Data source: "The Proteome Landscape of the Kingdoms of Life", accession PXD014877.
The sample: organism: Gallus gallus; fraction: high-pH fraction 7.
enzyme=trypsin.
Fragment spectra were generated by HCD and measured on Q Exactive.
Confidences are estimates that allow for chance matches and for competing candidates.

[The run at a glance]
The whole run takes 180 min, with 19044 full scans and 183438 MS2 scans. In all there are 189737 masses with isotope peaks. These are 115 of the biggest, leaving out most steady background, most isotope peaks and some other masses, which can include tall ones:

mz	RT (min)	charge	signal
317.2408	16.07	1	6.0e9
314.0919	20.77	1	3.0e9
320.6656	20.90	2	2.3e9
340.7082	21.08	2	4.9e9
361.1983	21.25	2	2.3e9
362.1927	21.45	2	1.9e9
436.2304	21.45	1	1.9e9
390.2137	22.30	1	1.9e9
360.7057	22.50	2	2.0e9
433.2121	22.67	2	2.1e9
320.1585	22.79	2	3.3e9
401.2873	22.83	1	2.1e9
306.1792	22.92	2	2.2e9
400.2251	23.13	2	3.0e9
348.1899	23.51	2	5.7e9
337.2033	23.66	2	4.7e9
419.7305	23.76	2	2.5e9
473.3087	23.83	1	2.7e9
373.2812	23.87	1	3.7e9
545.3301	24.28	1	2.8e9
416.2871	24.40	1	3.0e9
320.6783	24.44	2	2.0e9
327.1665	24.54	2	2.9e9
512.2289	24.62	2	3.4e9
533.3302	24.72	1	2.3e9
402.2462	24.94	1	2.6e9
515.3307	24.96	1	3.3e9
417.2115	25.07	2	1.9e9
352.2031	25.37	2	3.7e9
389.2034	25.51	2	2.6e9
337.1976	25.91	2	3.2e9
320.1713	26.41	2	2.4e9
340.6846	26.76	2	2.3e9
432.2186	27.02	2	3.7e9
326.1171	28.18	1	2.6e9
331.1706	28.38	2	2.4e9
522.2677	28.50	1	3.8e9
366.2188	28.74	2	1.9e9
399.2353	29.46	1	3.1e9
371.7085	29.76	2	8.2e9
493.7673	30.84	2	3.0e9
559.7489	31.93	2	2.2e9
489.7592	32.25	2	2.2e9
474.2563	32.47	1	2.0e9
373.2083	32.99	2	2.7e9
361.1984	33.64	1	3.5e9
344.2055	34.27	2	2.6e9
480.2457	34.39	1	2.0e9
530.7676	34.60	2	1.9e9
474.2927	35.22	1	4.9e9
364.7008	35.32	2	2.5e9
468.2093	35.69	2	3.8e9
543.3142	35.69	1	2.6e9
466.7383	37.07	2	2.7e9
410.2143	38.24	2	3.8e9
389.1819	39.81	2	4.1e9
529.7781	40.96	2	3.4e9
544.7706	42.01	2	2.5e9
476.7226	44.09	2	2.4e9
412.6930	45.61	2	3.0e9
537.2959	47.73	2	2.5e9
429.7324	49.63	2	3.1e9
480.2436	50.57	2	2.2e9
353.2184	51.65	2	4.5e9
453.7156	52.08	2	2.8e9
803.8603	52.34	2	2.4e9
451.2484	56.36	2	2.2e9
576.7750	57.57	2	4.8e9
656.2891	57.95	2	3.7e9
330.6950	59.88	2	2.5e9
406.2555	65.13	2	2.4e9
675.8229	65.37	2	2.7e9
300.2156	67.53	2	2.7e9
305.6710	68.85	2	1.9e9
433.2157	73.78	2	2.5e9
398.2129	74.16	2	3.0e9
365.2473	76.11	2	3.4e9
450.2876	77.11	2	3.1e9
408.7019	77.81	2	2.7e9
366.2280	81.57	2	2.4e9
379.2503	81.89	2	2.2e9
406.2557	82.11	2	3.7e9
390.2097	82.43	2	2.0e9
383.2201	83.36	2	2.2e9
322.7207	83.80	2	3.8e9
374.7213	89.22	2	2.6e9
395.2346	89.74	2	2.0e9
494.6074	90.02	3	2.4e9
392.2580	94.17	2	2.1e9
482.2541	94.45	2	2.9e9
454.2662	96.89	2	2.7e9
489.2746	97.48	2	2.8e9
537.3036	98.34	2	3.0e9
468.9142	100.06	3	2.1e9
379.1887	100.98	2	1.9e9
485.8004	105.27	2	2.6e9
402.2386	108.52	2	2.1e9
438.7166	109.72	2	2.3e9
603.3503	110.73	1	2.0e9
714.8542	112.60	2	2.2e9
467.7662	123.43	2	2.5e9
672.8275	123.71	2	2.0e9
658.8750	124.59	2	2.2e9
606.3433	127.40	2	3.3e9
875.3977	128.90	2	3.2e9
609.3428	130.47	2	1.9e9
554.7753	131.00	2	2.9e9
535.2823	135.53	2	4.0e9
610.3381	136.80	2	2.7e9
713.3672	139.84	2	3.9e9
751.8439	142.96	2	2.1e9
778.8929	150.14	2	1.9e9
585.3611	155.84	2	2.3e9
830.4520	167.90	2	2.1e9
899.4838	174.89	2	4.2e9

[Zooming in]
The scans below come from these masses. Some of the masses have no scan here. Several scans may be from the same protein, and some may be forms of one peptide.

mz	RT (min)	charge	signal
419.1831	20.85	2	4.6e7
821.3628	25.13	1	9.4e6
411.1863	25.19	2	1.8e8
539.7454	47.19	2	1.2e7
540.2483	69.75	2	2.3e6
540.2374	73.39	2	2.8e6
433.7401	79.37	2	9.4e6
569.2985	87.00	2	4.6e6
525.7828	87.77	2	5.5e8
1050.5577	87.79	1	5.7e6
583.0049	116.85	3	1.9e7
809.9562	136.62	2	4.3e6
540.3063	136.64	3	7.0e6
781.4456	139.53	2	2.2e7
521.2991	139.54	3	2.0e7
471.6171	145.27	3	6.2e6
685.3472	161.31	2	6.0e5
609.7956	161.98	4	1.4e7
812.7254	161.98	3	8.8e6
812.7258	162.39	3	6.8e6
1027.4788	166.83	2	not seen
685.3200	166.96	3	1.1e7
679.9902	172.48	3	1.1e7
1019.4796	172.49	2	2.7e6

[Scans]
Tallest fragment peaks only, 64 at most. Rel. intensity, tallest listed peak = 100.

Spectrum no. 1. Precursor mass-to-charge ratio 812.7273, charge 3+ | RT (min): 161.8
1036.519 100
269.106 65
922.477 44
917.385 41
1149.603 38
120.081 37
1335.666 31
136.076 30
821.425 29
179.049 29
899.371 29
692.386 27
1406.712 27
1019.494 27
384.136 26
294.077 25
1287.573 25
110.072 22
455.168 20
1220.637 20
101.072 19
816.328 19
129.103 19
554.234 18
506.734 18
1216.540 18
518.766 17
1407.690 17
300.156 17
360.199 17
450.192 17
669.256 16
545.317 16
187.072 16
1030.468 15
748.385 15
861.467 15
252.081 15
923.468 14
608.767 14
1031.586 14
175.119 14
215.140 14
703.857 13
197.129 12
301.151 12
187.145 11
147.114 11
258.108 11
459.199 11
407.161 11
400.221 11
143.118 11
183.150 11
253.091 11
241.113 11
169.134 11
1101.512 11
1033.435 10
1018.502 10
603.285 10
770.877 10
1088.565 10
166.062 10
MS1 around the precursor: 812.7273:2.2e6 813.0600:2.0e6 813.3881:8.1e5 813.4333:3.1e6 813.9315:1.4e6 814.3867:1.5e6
Annotated peaks:
ion	m/z
immonium H	110.072
immonium F	120.081
y1	175.119
internal DA	187.072
internal TL-CO	187.145
internal TL-H2O	197.129
internal TL	215.140
a2	241.113
internal ADA	258.108
b2	269.106
internal LAD	300.156
y3	360.199
b3	384.136
internal AINT	400.221
b8-H2O++	450.192
b4	455.168
b8++	459.199
b9-H2O++	506.734
y8++	518.766
y4	545.317
b5	554.234
b11++	608.767
b6	669.256
y5	692.386
y12++	703.857
b7	816.328
y6	821.425
b8-H2O	899.371
b8	917.385
y7	922.477
y8-H2O	1018.502
y8-NH3	1019.494
b9	1030.468
y8	1036.519
b10	1101.512
y9	1149.603
b11	1216.540
y10	1220.637
b12	1287.573
y11	1335.666
y12	1406.712
Proposed peptide: MHDAVDFTLADAINTEFK[Carbamidomethyl]ANR (highly likely)
Source protein: Vimentin (VIM, P09654)

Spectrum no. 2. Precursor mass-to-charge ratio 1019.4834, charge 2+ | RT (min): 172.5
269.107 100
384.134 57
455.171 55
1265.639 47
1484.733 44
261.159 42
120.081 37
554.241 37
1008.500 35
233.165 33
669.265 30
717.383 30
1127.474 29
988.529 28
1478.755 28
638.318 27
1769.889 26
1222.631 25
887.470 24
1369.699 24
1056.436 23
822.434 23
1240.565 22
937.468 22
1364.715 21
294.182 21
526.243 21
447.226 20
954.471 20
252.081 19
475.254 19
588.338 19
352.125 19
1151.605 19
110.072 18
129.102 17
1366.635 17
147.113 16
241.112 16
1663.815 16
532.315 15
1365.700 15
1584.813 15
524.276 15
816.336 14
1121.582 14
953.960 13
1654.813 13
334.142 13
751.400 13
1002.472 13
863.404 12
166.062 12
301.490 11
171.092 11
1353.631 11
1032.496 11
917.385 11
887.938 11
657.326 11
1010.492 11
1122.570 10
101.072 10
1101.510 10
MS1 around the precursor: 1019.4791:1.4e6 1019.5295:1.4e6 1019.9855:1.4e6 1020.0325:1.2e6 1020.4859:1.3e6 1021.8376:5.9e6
Against scan 1, this peptide measures about 398.21 Da lighter. Shared peaks include that scan's b2, b3, b4, b5, b6, b7, b8 and b10. Shifted by that mass: that scan's y4 to 147.113 (y1 here), y5 to 294.182 (y2 here), y7 to 524.276 (y4 here), y8 to 638.318 (y5 here), y9 to 751.400 (y6 here).
Annotated peaks:
ion	m/z
immonium H	110.072
immonium F	120.081
y1-H2O	129.102
y1	147.113
a2	241.112
b2	269.107
y2	294.182
b3	384.134
b4	455.171
y4	524.276
a5	526.243
b5	554.241
y5	638.318
b6	669.265
y6	751.400
b7	816.336
y7	822.434
b8	917.385
y8	937.468
y17++	953.960
y9	1008.500
precursor-H2O++	1010.492
b10	1101.510
y10	1121.582
y11	1222.631
y12	1369.699
y13	1484.733
Proposed peptide: MHDAVDFTLADAINTEFK (almost certain)
Source protein: Vimentin (VIM, P09654)

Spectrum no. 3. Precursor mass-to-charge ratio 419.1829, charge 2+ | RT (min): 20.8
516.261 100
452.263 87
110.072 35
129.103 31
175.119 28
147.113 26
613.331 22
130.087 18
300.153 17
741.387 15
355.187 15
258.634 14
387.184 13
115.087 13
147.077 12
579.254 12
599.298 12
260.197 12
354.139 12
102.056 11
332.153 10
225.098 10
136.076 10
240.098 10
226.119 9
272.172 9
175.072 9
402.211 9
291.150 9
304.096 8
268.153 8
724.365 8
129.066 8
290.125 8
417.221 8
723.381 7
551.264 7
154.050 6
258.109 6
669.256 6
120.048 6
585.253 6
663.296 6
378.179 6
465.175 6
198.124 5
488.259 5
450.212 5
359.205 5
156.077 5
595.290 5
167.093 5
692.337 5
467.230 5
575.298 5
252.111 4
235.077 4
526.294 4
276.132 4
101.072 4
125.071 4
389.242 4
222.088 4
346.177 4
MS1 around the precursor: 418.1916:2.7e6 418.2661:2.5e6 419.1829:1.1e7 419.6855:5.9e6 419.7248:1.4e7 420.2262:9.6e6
Annotated peaks:
ion	m/z
a2	147.077
b2	175.072
y1	175.119
b3-CH4SO	258.109
y4++	258.634
y5-CH4SO++	300.153
b3-H2O	304.096
y5++	332.153
precursor-CH4SO++	387.184
y4-CH4SO	452.263
y4	516.261
y5-CH4SO	599.298
y5	663.296
Proposed peptide: SSM[Oxidation]PPM[Oxidation]R (more likely than not)
Source protein: Vimentin (VIM, P09654), if the peptide is right

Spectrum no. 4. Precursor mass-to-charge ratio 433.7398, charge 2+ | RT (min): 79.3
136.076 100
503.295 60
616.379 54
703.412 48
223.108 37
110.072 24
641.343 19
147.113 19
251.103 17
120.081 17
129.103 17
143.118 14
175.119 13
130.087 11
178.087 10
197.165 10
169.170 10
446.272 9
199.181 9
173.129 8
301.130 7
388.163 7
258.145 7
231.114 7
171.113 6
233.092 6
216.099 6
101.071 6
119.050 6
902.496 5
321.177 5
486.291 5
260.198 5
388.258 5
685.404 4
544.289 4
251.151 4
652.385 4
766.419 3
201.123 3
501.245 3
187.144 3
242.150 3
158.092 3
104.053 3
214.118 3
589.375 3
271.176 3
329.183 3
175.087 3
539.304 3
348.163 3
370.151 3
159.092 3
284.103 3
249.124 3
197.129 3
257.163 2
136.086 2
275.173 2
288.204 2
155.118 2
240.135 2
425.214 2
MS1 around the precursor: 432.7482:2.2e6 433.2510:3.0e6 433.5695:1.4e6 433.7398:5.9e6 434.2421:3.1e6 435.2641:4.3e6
Annotated peaks:
ion	m/z
immonium Y	136.076
internal LG-CO	143.118
y1-NH3	158.092
internal LG	171.113
internal SL-CO	173.129
y1	175.119
internal SL	201.123
internal GSA	216.099
a2	223.108
b2-H2O	233.092
internal SLG-H2O	240.135
b2	251.103
internal SLG	258.145
y2-NH3	271.176
y2	288.204
internal LGSA	329.183
y4	446.272
y5	503.295
y6	616.379
y7-H2O	685.404
y7	703.412
Proposed peptide: YSLGSALR (highly likely)
Source protein: Vimentin (VIM, P09654)

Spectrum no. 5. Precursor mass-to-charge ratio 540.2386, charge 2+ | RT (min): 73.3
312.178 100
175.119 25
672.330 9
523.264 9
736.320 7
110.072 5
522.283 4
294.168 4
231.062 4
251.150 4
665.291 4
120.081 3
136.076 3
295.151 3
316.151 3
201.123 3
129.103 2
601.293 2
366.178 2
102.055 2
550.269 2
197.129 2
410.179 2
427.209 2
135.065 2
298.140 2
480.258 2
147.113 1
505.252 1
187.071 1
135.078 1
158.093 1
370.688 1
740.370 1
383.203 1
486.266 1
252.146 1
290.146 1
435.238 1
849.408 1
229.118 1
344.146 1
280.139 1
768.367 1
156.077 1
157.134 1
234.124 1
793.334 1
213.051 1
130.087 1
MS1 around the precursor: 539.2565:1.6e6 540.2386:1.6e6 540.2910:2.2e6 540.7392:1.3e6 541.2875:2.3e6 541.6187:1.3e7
Annotated peaks:
ion	m/z
y1-NH3	158.093
y1	175.119
b2-H2O	213.051
b2	231.062
a3	316.151
b3	344.146
y3	435.238
y4-CH4SO	486.266
y4	550.269
y5-CH4SO	601.293
y5	665.291
y6-CH4SO	672.330
y6	736.320
y7	849.408
Proposed peptide: DN[Deamidated]LADDIM[Oxidation]R (almost certain)
Source protein: Vimentin (VIM, P09654)

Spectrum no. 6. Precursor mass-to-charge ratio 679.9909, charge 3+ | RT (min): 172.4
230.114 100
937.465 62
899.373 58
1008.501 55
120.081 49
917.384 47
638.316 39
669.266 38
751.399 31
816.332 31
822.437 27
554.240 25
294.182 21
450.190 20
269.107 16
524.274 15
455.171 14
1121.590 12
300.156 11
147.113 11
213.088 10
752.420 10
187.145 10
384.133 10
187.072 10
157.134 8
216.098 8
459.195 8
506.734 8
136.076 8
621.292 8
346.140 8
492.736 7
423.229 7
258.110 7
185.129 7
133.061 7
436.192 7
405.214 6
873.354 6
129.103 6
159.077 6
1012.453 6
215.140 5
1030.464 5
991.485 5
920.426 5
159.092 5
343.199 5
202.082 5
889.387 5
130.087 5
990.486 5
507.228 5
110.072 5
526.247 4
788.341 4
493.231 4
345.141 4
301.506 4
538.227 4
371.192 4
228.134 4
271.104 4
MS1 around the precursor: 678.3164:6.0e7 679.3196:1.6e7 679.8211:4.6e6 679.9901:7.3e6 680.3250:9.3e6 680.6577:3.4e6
The same neutral mass as scan 2, in a different charge state and at about the same time. The peaks in common include that scan's y2, y4, y5, y6, y7, y8, y9 and y10.
Annotated peaks:
ion	m/z
immonium H	110.072
immonium F	120.081
y1-H2O	129.103
y1-NH3	130.087
y1	147.113
internal LA-CO	157.134
internal DA-CO	159.077
internal LA	185.129
internal DA	187.072
internal TL-CO	187.145
internal TL	215.140
internal NT	216.098
internal IN	228.134
internal ADA	258.110
b2	269.107
y2	294.182
internal LAD	300.156
internal NTE	345.141
internal LADA	371.192
b3	384.133
y3-H2O	405.214
y3	423.229
b8-H2O++	450.190
b4	455.171
b8++	459.195
b9-H2O++	506.734
y4	524.274
a5	526.247
b5	554.240
y5-NH3	621.292
y5	638.316
b6	669.266
y6	751.399
a7	788.341
b7	816.332
y7	822.437
a8	889.387
b8-H2O	899.373
b8	917.384
y8	937.465
y9-H2O	990.486
y9-H2O iso1	991.485
y9	1008.501
b9-H2O	1012.453
b9	1030.464
y10	1121.590
Proposed peptide: MHDAVDFTLADAINTEFK (almost certain)
Source protein: Vimentin (VIM, P09654)

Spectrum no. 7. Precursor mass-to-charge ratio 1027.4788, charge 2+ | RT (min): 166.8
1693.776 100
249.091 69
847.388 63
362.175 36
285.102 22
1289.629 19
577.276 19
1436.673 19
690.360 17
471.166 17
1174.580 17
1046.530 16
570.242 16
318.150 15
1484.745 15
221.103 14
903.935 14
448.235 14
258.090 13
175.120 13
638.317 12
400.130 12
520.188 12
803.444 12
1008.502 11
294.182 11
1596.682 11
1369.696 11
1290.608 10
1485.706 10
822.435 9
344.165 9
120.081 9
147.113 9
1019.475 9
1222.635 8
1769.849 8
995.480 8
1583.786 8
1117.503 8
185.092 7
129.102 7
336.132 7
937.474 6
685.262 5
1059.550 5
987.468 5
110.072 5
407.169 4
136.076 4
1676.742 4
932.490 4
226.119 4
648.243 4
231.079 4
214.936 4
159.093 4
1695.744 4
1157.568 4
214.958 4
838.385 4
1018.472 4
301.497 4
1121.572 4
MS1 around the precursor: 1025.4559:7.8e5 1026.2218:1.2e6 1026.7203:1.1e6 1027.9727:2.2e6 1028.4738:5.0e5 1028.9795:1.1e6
Compared with scan 2, the neutral mass is about 15.99 Da heavier. The peaks in common include scan 2's y5, y7, y8, y9, y10, y11, y12 and y13. Shifted by that mass: scan 2's b2 to 285.102, b3 to 400.130, b4 to 471.166, b5 to 570.242, b6 to 685.262.
Annotated peaks:
ion	m/z
immonium H	110.072
immonium F	120.081
y1-H2O	129.102
y1	147.113
b2-CH4SO	221.103
b2	285.102
y2	294.182
b3-CH4SO	336.132
internal VDF	362.175
b3	400.130
b4-CH4SO	407.169
b4	471.166
b5	570.242
y5	638.317
b6	685.262
y7	822.435
y8	937.474
precursor-CH4SO++	995.480
y9	1008.502
precursor-H2O++	1018.472
b10	1117.503
y10	1121.572
y11	1222.635
y12	1369.696
y13	1484.745
y14	1583.786
y16	1769.849
Proposed peptide: M[Oxidation]HDAVDFTLADAINTEFK (almost certain)
Source protein: Vimentin (VIM, P09654)

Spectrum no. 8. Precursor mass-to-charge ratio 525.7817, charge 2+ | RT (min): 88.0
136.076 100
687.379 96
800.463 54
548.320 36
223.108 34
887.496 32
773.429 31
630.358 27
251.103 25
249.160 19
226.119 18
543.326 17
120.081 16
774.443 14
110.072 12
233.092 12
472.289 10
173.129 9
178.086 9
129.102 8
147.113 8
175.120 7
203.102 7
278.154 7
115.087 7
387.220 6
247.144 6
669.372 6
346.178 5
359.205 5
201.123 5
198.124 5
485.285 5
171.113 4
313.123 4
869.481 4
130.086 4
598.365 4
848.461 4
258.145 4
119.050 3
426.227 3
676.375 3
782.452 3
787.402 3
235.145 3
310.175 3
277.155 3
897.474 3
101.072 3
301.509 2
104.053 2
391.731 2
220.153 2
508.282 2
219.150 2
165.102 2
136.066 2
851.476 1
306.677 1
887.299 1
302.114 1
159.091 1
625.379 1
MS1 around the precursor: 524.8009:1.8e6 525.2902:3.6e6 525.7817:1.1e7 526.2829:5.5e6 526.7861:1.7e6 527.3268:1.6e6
Relative to scan 4, the neutral mass is about 184.08 Da heavier. Recurring here: scan 4's b2. Moved by the same mass: that scan's y1 to 359.205 (y3 here), y2 to 472.289 (y4 here), y4 to 630.358 (y6 here), y5 to 687.379 (y7 here), y6 to 800.463 (y8 here).
Annotated peaks:
ion	m/z
immonium Y	136.076
internal LG	171.113
internal SL-CO	173.129
internal SL	201.123
y2	203.102
a2	223.108
b2-H2O	233.092
b2	251.103
internal SLG	258.145
y6-H2O++	306.677
b3-H2O	346.178
y3	359.205
y8-H2O++	391.731
y4	472.289
y5	543.326
y6	630.358
y7-H2O	669.372
y7	687.379
y8-H2O	782.452
y8	800.463
b8	848.461
y9-H2O	869.481
y9	887.496
Proposed peptide: YSLGSALRPS (almost certain)
Source protein: Vimentin (VIM, P09654)

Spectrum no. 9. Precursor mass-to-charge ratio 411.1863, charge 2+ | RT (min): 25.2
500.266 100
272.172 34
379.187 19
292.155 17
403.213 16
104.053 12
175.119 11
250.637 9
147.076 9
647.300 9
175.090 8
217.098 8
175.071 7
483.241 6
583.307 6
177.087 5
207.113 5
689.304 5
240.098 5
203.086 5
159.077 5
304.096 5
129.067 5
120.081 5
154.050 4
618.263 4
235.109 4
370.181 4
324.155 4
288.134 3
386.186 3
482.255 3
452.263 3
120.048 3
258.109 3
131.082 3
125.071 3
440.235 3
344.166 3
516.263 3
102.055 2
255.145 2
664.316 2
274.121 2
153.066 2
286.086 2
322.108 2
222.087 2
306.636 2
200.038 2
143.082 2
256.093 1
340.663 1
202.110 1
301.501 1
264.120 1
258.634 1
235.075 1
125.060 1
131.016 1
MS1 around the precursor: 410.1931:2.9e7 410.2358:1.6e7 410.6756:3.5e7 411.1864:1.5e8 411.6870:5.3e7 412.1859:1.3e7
Annotated peaks:
ion	m/z
immonium M	104.053
a2	147.076
b2	175.071
y1	175.119
internal SM[Oxidation]	235.075
y4++	250.637
b3-CH4SO	258.109
y5-CH4SO++	292.155
b3-H2O	304.096
b3	322.108
y5++	324.155
precursor-CH4SO++	379.187
y3-NH3	386.186
y3	403.213
y4-H2O	482.255
y4-NH3	483.241
y4	500.266
y5-CH4SO	583.307
y5	647.300
Proposed peptide: SSM[Oxidation]PPMR (highly likely)
Source protein: Vimentin (VIM, P09654)

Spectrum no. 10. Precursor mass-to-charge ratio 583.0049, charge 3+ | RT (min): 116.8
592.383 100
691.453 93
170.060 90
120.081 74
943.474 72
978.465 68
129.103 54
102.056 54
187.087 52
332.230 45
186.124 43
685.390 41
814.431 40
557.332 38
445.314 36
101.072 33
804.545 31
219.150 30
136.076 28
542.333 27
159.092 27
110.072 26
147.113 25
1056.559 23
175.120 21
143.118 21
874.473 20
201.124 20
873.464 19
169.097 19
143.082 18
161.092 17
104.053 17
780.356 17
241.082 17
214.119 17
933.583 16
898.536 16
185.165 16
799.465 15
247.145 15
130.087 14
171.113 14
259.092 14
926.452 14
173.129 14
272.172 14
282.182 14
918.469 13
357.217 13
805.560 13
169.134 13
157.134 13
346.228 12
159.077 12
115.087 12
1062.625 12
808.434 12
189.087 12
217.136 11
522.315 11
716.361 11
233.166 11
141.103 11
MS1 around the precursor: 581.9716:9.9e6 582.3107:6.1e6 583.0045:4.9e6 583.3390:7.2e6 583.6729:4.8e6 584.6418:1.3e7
Annotated peaks:
ion	m/z
immonium Q	101.072
immonium E	102.056
immonium F	120.081
y1-H2O	129.103
y1-NH3	130.087
y1	147.113
internal SL-CO	173.129
internal SL	201.124
internal VF-CO	219.150
internal EE-H2O	241.082
internal VF	247.145
internal EE	259.092
y2	332.230
y5++	346.228
b3	357.217
y3	445.314
b5	557.332
y4	592.383
b6	685.390
y5	691.453
y6	804.545
b7	814.431
b8-NH3	926.452
y7	933.583
b8	943.474
b9	1056.559
y8	1062.625
Proposed peptide: KVESLQEEIVFLK[Carbamidomethyl]K (highly likely)
Source protein: a variant or close relative of Vimentin (VIM, P09654)

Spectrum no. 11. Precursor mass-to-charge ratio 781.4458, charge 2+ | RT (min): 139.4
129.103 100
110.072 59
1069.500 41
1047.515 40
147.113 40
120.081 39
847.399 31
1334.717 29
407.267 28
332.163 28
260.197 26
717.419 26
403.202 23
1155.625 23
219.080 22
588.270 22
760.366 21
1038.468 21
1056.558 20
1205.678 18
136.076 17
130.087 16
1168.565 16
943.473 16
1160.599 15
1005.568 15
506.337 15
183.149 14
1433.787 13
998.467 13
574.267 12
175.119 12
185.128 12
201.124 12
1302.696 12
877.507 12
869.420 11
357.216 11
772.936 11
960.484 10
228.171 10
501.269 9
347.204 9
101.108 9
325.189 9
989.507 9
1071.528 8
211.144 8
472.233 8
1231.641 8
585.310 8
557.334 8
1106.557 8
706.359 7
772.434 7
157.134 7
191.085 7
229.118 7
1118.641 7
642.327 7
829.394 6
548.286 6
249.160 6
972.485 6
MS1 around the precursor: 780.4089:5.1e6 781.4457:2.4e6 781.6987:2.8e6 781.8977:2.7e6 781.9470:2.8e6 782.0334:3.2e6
Relative to scan 10, the neutral mass is about 185.12 Da lighter. Shared peaks include that scan's b3, b5, b8, b9 and y1. Shifted by that mass: that scan's y3 to 260.197 (y2 here), y4 to 407.267 (y3 here), y5 to 506.337 (y4 here), y8 to 877.507 (y7 here).
Annotated peaks:
ion	m/z
a1	101.108
immonium F	120.081
y1-H2O	129.103
y1-NH3	130.087
y1	147.113
b2-NH3	211.144
b2	228.171
y2	260.197
b3	357.216
y3	407.267
b8++	472.233
y4	506.337
b5	557.334
precursor-H2O++	772.434
precursor-NH3++	772.936
y7	877.507
b8	943.473
y8	1005.568
b9	1056.558
y9	1118.641
b10	1155.625
y10	1205.678
b11	1302.696
y11	1334.717
y12	1433.787
Proposed peptide: KVESLQEEIVFLK (almost certain)
Source protein: a variant or close relative of Vimentin (VIM, P09654)
Likely also present: LDNC[Carbamidomethyl]HSTPIHVAEYMLDTAR/3 at m/z 781.70, with y1 175.119, b2 229.118, y3 347.204, y6 706.359, y7 869.420, y8 998.467, b9 1038.468, y9 1069.500, y10 1168.565

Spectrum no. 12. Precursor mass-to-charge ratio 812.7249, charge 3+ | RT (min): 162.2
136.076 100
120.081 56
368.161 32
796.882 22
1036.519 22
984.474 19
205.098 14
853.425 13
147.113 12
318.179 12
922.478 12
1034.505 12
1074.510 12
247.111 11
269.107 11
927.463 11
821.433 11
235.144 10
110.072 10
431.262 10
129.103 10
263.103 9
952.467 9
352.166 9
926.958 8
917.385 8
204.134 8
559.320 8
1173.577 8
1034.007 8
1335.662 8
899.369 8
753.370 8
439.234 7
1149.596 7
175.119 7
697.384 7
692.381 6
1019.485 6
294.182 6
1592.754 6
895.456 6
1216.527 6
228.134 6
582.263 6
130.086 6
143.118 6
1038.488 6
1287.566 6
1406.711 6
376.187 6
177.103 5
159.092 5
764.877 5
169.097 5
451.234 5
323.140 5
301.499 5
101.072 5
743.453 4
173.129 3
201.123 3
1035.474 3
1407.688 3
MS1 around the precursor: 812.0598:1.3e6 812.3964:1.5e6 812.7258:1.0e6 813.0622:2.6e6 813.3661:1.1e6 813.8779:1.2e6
Same precursor as scan 1 and at about the same time. The peaks in common include scan 1's y1, y5, y6, y7, y8, y9, y11 and y12.
Annotated peaks:
ion	m/z
immonium H	110.072
immonium F	120.081
y1	175.119
b2	269.107
y5	692.381
y6	821.433
b8-H2O	899.369
b8	917.385
y7	922.478
y8-NH3	1019.485
y8	1036.519
b19++	1074.510
y9	1149.596
b11	1216.527
b12	1287.566
y11	1335.662
y12	1406.711
Proposed peptide: MHDAVDFTLADAINTEFK[Carbamidomethyl]ANR (more likely than not)
Source protein: Vimentin (VIM, P09654), if the peptide is right

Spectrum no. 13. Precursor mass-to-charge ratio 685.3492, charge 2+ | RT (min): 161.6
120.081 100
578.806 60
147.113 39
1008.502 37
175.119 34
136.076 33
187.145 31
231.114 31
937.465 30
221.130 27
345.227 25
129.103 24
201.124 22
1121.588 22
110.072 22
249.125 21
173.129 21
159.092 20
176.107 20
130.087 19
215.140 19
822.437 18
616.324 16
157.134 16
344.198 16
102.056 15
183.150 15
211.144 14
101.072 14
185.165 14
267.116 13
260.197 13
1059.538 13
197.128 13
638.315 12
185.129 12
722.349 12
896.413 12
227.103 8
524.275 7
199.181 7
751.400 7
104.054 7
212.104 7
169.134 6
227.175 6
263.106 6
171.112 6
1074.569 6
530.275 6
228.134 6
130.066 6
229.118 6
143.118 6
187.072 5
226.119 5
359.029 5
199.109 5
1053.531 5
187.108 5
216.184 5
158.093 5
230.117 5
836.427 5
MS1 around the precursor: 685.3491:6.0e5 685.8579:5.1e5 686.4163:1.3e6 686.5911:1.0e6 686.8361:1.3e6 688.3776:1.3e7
Relative to scan 6, the neutral mass is about 668.27 Da lighter. Recurring here: that scan's y1, y4, y5, y6, y7, y8, y9 and y10. Moved by the same mass: that scan's b8 to 249.125 (b2 here).
Annotated peaks:
ion	m/z
immonium E	102.056
immonium F	120.081
y1-H2O	129.103
y1-NH3	130.087
y1	147.113
a2	221.130
b2-H2O	231.114
b2	249.125
b3-H2O	344.198
y4	524.275
y5	638.315
y6	751.400
y7	822.437
y8	937.465
y9	1008.502
y10	1121.588
Proposed peptide: FTLADAINTEFK (highly likely)
Source protein: Vimentin (VIM, P09654)

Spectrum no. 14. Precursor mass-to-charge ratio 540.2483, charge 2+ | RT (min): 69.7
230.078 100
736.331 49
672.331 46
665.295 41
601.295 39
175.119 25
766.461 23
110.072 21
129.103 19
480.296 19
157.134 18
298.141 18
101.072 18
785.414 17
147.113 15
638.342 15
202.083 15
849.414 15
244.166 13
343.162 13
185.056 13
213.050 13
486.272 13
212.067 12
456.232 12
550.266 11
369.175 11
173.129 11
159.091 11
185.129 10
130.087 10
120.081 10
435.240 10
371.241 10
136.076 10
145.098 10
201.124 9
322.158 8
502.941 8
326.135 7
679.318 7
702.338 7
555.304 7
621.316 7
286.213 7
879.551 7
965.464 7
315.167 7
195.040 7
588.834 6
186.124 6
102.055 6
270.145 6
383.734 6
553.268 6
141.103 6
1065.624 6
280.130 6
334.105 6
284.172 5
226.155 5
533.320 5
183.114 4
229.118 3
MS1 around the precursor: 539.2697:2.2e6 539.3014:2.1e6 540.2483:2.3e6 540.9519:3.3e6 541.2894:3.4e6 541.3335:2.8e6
Annotated peaks:
ion	m/z
y1	175.119
a2	202.083
b2-H2O	212.067
b2-NH3	213.050
b2	230.078
a3	315.167
y2	322.158
b3-NH3	326.135
b3	343.162
y3-CH4SO	371.241
y3	435.240
y4	550.266
y5-CH4SO	601.295
y5	665.295
y6-CH4SO	672.331
y6	736.331
y7-CH4SO	785.414
y7	849.414
Proposed peptide: DNLADDIM[Oxidation]R with an M+1 precursor (almost certain)
Source protein: Vimentin (VIM, P09654)

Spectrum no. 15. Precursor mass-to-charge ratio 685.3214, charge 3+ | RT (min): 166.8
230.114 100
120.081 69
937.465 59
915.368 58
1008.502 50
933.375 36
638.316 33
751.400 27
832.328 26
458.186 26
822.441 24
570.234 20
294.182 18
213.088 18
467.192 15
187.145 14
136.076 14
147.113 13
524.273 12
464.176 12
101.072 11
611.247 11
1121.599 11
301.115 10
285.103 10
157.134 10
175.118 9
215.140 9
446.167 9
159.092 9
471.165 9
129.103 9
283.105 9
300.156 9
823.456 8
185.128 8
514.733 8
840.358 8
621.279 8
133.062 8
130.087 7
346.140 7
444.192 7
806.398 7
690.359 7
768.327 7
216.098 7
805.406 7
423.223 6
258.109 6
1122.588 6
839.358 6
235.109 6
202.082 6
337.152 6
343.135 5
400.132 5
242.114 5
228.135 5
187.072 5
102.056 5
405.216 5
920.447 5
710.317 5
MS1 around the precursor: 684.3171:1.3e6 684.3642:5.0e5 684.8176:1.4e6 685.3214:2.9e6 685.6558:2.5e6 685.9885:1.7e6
The same neutral mass as scan 7, at another charge and at about the same time. Shared peaks include scan 7's b4, b5, y1, y2, y5, y7, y8 and y9.
Annotated peaks:
ion	m/z
immonium E	102.056
immonium F	120.081
y1-H2O	129.103
y1-NH3	130.087
y1	147.113
internal LA-CO	157.134
internal LA	185.128
internal DA	187.072
internal TL-CO	187.145
internal TL	215.140
internal NT	216.098
internal IN	228.135
internal ADA	258.109
b2	285.103
y2	294.182
internal LAD	300.156
b6++	343.135
b3	400.132
y3-H2O	405.216
y3	423.223
b8-H2O++	458.186
b8++	467.192
b4	471.165
b9-H2O++	514.733
y4	524.273
b5	570.234
y5	638.316
y6	751.400
y7-NH3	805.406
y7	822.441
b7	832.328
b8-H2O	915.368
y8-NH3	920.447
b8	933.375
y8	937.465
y9	1008.502
y10	1121.599
Proposed peptide: M[Oxidation]HDAVDFTLADAINTEFK (almost certain)
Source protein: Vimentin (VIM, P09654)

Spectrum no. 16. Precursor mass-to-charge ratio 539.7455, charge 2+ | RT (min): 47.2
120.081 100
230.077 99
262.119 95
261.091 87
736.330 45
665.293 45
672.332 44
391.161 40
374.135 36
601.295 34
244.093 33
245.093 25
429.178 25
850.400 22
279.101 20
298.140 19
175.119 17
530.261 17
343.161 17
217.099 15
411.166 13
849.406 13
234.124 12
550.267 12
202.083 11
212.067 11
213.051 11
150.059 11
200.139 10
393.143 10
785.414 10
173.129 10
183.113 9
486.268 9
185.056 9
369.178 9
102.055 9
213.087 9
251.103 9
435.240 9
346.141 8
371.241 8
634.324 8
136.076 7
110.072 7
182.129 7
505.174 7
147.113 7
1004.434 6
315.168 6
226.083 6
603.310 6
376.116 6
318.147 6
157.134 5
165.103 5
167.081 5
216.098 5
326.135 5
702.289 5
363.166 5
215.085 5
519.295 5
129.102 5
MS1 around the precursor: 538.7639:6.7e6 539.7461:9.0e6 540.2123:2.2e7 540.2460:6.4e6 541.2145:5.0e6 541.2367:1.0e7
Against scan 5, this peptide measures about 0.99 Da lighter. Shared peaks include scan 5's y1, y3, y4, y5 and y6. Shifted by that mass: scan 5's b2 to 230.077, b3 to 343.161.
Annotated peaks:
ion	m/z
y1	175.119
a2	202.083
b2-H2O	212.067
b2-NH3	213.051
b2	230.077
a3	315.168
b3-NH3	326.135
b3	343.161
y3-CH4SO	371.241
y3	435.240
y4-CH4SO	486.268
y4	550.267
y5-CH4SO	601.295
y5	665.293
y6-CH4SO	672.332
y6	736.330
y7-CH4SO	785.414
Proposed peptide: DNLADDIM[Oxidation]R (almost certain)
Source protein: Vimentin (VIM, P09654)

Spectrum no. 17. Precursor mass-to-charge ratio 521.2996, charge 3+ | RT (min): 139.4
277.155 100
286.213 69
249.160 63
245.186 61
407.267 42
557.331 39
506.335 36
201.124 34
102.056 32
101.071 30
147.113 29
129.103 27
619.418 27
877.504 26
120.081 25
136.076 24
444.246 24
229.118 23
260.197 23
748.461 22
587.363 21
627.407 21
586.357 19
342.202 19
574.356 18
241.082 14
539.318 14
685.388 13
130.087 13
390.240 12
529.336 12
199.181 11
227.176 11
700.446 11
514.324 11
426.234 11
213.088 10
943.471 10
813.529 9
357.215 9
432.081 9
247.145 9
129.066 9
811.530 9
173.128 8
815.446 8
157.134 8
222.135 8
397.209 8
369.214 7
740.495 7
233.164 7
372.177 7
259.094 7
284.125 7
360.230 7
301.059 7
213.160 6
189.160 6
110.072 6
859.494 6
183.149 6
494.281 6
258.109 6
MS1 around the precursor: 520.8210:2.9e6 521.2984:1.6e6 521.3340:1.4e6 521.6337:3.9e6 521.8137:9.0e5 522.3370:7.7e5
Same neutral mass as scan 11, at another charge and at about the same time. The peaks in common include scan 11's b3, b5, b8, y1, y2, y3, y4 and y7.
Annotated peaks:
ion	m/z
immonium Q	101.071
immonium E	102.056
immonium F	120.081
y1-H2O	129.103
y1-NH3	130.087
y1	147.113
y2	260.197
internal EIV	342.202
b3	357.215
internal IVF	360.230
internal EEI	372.177
y3-NH3	390.240
y3	407.267
b4-H2O	426.234
b4	444.246
y8-H2O++	494.281
y4	506.335
a5	529.336
b5-H2O	539.318
b5	557.331
y5	619.418
b6	685.388
y6	748.461
y7-H2O	859.494
y7	877.504
b8	943.471
Proposed peptide: KVESLQEEIVFLK (almost certain)
Source protein: a variant or close relative of Vimentin (VIM, P09654)

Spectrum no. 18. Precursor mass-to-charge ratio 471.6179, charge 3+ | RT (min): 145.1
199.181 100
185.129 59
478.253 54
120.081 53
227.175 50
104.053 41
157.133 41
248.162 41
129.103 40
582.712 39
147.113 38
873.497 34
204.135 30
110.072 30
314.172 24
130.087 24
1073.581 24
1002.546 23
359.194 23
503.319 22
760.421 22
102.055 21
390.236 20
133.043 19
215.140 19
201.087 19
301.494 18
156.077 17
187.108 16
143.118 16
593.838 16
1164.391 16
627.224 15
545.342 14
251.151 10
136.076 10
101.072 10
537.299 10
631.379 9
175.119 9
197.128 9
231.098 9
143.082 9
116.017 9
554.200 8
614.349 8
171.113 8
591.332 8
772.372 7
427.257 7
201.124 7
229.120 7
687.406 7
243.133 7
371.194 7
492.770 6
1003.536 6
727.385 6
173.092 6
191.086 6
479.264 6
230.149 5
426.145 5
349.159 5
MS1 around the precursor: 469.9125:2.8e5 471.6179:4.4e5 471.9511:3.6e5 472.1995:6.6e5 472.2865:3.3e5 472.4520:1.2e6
Annotated peaks:
ion	m/z
immonium Q	101.072
immonium E	102.055
y1-H2O	129.103
y1-NH3	130.087
y1	147.113
y2-NH3	187.108
a2	199.181
y2	204.135
b2	227.175
internal LAE	314.172
internal LEQ	371.194
y3	390.236
internal LLAE	427.257
y8-H2O++	492.770
y4	503.319
y9++	537.299
y10++	593.838
y5-NH3	614.349
y5	631.379
y6	760.421
y7	873.497
y8	1002.546
y9	1073.581
Proposed peptide: ILLAELEQLK[Carboxymethyl]GK (more likely than not)
Source protein: Vimentin (VIM, P09654), if the peptide is right

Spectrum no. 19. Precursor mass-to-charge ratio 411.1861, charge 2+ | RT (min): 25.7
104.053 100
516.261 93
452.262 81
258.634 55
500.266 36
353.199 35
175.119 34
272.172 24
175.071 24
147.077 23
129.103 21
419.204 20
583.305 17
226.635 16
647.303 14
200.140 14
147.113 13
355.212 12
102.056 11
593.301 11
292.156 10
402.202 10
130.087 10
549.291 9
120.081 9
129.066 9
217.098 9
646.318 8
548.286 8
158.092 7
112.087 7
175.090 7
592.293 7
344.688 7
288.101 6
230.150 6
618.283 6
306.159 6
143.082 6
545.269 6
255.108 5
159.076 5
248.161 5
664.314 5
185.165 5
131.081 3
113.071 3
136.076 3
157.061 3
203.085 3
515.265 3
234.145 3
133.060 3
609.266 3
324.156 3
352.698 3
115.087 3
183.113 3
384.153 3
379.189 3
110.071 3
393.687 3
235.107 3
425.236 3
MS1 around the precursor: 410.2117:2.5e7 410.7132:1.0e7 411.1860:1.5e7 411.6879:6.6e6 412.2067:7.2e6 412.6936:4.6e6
The same precursor as scan 9. A modification may sit on another residue here, which would move the fragments between the two sites. Shared peaks include that scan's b2, y1, y5 and y5++.
Annotated peaks:
ion	m/z
immonium M	104.053
immonium R-NH3	112.087
a2	147.077
b2-H2O	157.061
y1-NH3	158.092
b2	175.071
y1	175.119
y4-CH4SO++	226.635
y4++	258.634
b3-H2O	288.101
y5-CH4SO++	292.156
y5++	324.156
y3-CH4SO	355.212
precursor-CH4SO++	379.189
y3	419.204
y4-CH4SO	452.262
y4	516.261
y5-CH4SO	583.305
y5	647.303
Proposed peptide: SSMPPM[Oxidation]R (highly likely)
Source protein: Vimentin (VIM, P09654)

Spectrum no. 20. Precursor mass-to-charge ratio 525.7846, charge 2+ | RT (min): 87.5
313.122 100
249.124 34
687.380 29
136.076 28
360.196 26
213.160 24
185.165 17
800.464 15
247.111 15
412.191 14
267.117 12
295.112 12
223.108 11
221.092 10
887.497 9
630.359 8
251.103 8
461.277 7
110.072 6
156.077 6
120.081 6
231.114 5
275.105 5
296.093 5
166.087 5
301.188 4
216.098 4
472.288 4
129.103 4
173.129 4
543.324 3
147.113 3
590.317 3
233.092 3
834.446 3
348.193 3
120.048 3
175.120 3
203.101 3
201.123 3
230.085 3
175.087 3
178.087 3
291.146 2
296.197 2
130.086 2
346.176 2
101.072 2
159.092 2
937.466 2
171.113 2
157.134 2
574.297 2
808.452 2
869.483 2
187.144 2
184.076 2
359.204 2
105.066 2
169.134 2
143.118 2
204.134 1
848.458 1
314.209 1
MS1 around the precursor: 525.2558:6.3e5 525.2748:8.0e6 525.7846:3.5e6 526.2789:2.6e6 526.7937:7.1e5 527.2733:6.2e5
The same precursor as scan 8. Shared peaks include scan 8's y2, y3, y4, y5, y6, y7, y8 and y9.
Annotated peaks:
ion	m/z
immonium Y	136.076
y2	203.101
internal GSA	216.098
a2	223.108
b2-H2O	233.092
b2	251.103
b3-H2O	346.176
y3	359.204
y4	472.288
y5	543.324
y6	630.359
y7	687.380
y8	800.464
b8	848.458
y9-H2O	869.483
y9	887.497
Proposed peptide: YSLGSALRPS (almost certain)
Source protein: Vimentin (VIM, P09654)

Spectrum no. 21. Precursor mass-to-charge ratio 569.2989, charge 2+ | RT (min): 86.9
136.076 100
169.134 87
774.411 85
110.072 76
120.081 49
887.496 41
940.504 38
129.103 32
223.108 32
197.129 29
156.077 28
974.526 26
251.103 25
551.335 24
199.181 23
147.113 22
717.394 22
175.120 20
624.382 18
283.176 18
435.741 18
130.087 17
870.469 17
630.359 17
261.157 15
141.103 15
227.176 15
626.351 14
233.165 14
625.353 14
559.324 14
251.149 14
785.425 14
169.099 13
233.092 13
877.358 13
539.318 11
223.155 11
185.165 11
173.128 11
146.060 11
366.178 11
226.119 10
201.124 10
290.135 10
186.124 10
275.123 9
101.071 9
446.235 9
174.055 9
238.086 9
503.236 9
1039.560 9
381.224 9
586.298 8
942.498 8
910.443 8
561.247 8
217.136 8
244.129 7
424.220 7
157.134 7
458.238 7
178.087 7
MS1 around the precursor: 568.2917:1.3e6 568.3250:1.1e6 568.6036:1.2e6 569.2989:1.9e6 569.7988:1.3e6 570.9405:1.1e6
Compared with scan 20, the neutral mass is about 87.03 Da heavier. Shared peaks include that scan's b2. Shifted by that mass: that scan's y2 to 290.135 (y3 here), y3 to 446.235 (y4 here), y4 to 559.324 (y5 here), y5 to 630.359 (y6 here), y6 to 717.394 (y7 here).
Annotated peaks:
ion	m/z
immonium Y	136.076
a2	223.108
b2-H2O	233.092
b2	251.103
y3	290.135
y9-NH3++	435.741
y4	446.235
y5	559.324
y6	630.359
y7	717.394
y8	774.411
y9-NH3	870.469
y9	887.496
y10	974.526
Proposed peptide: YSLGSALRPSS (almost certain)
Source protein: Vimentin (VIM, P09654)

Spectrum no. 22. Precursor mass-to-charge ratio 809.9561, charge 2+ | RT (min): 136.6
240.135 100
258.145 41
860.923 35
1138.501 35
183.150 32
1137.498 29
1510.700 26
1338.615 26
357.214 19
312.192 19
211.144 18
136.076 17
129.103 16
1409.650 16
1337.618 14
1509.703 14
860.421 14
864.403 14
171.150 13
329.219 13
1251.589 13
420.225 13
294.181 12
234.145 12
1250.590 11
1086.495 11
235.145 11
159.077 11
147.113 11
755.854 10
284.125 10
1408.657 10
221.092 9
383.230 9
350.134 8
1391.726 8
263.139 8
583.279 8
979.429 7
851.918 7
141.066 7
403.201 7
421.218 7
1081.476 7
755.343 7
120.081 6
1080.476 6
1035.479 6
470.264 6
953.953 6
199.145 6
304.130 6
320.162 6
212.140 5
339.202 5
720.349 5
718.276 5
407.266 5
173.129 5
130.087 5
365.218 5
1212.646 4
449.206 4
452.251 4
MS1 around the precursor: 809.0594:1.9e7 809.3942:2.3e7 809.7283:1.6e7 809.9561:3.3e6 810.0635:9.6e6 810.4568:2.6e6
Annotated peaks:
ion	m/z
immonium F	120.081
y1-H2O	129.103
y1-NH3	130.087
y1	147.113
b2-NH3	211.144
a3	329.219
b3-H2O	339.202
b3	357.214
y3	407.266
b10	1212.646
Proposed peptide: KVESLQE[Carbamidomethyl]EIVFLK (less likely); or KVESLQEE[Carbamidomethyl]IVFLK (less likely)
The fragments leave the site open.
Source protein: a variant or close relative of Vimentin (VIM, P09654), if the peptide is right

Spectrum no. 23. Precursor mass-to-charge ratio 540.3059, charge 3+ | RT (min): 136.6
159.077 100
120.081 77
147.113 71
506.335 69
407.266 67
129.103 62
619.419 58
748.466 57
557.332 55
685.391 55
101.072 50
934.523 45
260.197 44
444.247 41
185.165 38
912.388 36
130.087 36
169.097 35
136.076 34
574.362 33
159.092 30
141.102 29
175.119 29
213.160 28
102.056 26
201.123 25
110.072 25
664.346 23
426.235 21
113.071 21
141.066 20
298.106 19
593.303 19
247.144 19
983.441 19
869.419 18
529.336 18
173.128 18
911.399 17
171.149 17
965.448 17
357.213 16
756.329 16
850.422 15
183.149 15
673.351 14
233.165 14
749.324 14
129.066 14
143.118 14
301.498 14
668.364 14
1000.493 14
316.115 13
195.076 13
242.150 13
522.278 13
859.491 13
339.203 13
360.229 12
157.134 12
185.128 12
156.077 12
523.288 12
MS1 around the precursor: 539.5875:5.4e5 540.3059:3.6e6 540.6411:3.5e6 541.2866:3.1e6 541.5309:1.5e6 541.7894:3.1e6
Against scan 11, this peptide measures about 57.02 Da heavier. Shared peaks include that scan's b3, b5, y1, y2, y3 and y4. Moved by the same mass: that scan's b8 to 1000.493, y7 to 934.523.
Annotated peaks:
ion	m/z
immonium Q	101.072
immonium E	102.056
immonium F	120.081
y1-H2O	129.103
y1-NH3	130.087
y1	147.113
internal SL-CO	173.128
internal IV-CO	185.165
internal SL	201.123
internal IV	213.160
internal LQ	242.150
internal VF	247.144
y2	260.197
internal E[Carbamidomethyl]E-H2O	298.106
internal E[Carbamidomethyl]E	316.115
b3-H2O	339.203
b3	357.213
internal IVF	360.229
y3	407.266
b4-H2O	426.235
b4	444.247
y4	506.335
y8-NH3++	523.288
a5	529.336
b5	557.332
y5	619.419
b6-NH3	668.364
b6	685.391
y6	748.466
y7	934.523
b8	1000.493
Proposed peptide: KVESLQE[Carbamidomethyl]EIVFLK (highly likely)
Source protein: a variant or close relative of Vimentin (VIM, P09654)

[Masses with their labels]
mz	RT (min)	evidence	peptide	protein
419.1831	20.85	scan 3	SSM[Oxidation]PPM[Oxidation]R (uncertain)	VIM, if the peptide is right
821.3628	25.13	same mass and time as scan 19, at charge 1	SSMPPM[Oxidation]R	VIM
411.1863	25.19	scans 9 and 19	SSM[Oxidation]PPMR	VIM
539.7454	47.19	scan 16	DNLADDIM[Oxidation]R	VIM
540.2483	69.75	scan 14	DNLADDIM[Oxidation]R with an M+1 precursor	VIM
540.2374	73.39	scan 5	DN[Deamidated]LADDIM[Oxidation]R	VIM
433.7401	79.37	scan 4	YSLGSALR	VIM
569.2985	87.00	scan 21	YSLGSALRPSS	VIM
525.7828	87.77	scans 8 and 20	YSLGSALRPS	VIM
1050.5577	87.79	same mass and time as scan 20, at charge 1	YSLGSALRPS	VIM
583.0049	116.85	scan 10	KVESLQEEIVFLK[Carbamidomethyl]K	a variant or close relative of VIM
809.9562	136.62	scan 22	KVESLQE[Carbamidomethyl]EIVFLK (only a guess)	a variant or close relative of VIM, if the peptide is right
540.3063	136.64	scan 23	KVESLQE[Carbamidomethyl]EIVFLK	a variant or close relative of VIM
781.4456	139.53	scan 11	KVESLQEEIVFLK	a variant or close relative of VIM
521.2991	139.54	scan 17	KVESLQEEIVFLK	a variant or close relative of VIM
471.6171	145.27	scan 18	ILLAELEQLK[Carboxymethyl]GK (uncertain)	VIM, if the peptide is right
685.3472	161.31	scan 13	FTLADAINTEFK	VIM
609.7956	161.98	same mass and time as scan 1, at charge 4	MHDAVDFTLADAINTEFK[Carbamidomethyl]ANR	VIM
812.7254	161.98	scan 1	MHDAVDFTLADAINTEFK[Carbamidomethyl]ANR	VIM
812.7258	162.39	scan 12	MHDAVDFTLADAINTEFK[Carbamidomethyl]ANR (uncertain)	VIM, if the peptide is right
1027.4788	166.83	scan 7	M[Oxidation]HDAVDFTLADAINTEFK	VIM
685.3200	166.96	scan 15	M[Oxidation]HDAVDFTLADAINTEFK	VIM
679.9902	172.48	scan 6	MHDAVDFTLADAINTEFK	VIM
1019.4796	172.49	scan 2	MHDAVDFTLADAINTEFK	VIM

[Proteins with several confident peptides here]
- Scans 1, 2, 4, 5, 6, 7, 8, 9, 10, 11, 13, 14, 15, 16, 17, 19, 20, 21 and 23: 10 peptides of Vimentin (VIM, P09654) or of its close relatives. Scans 3, 12, 18 and 22 may belong here too.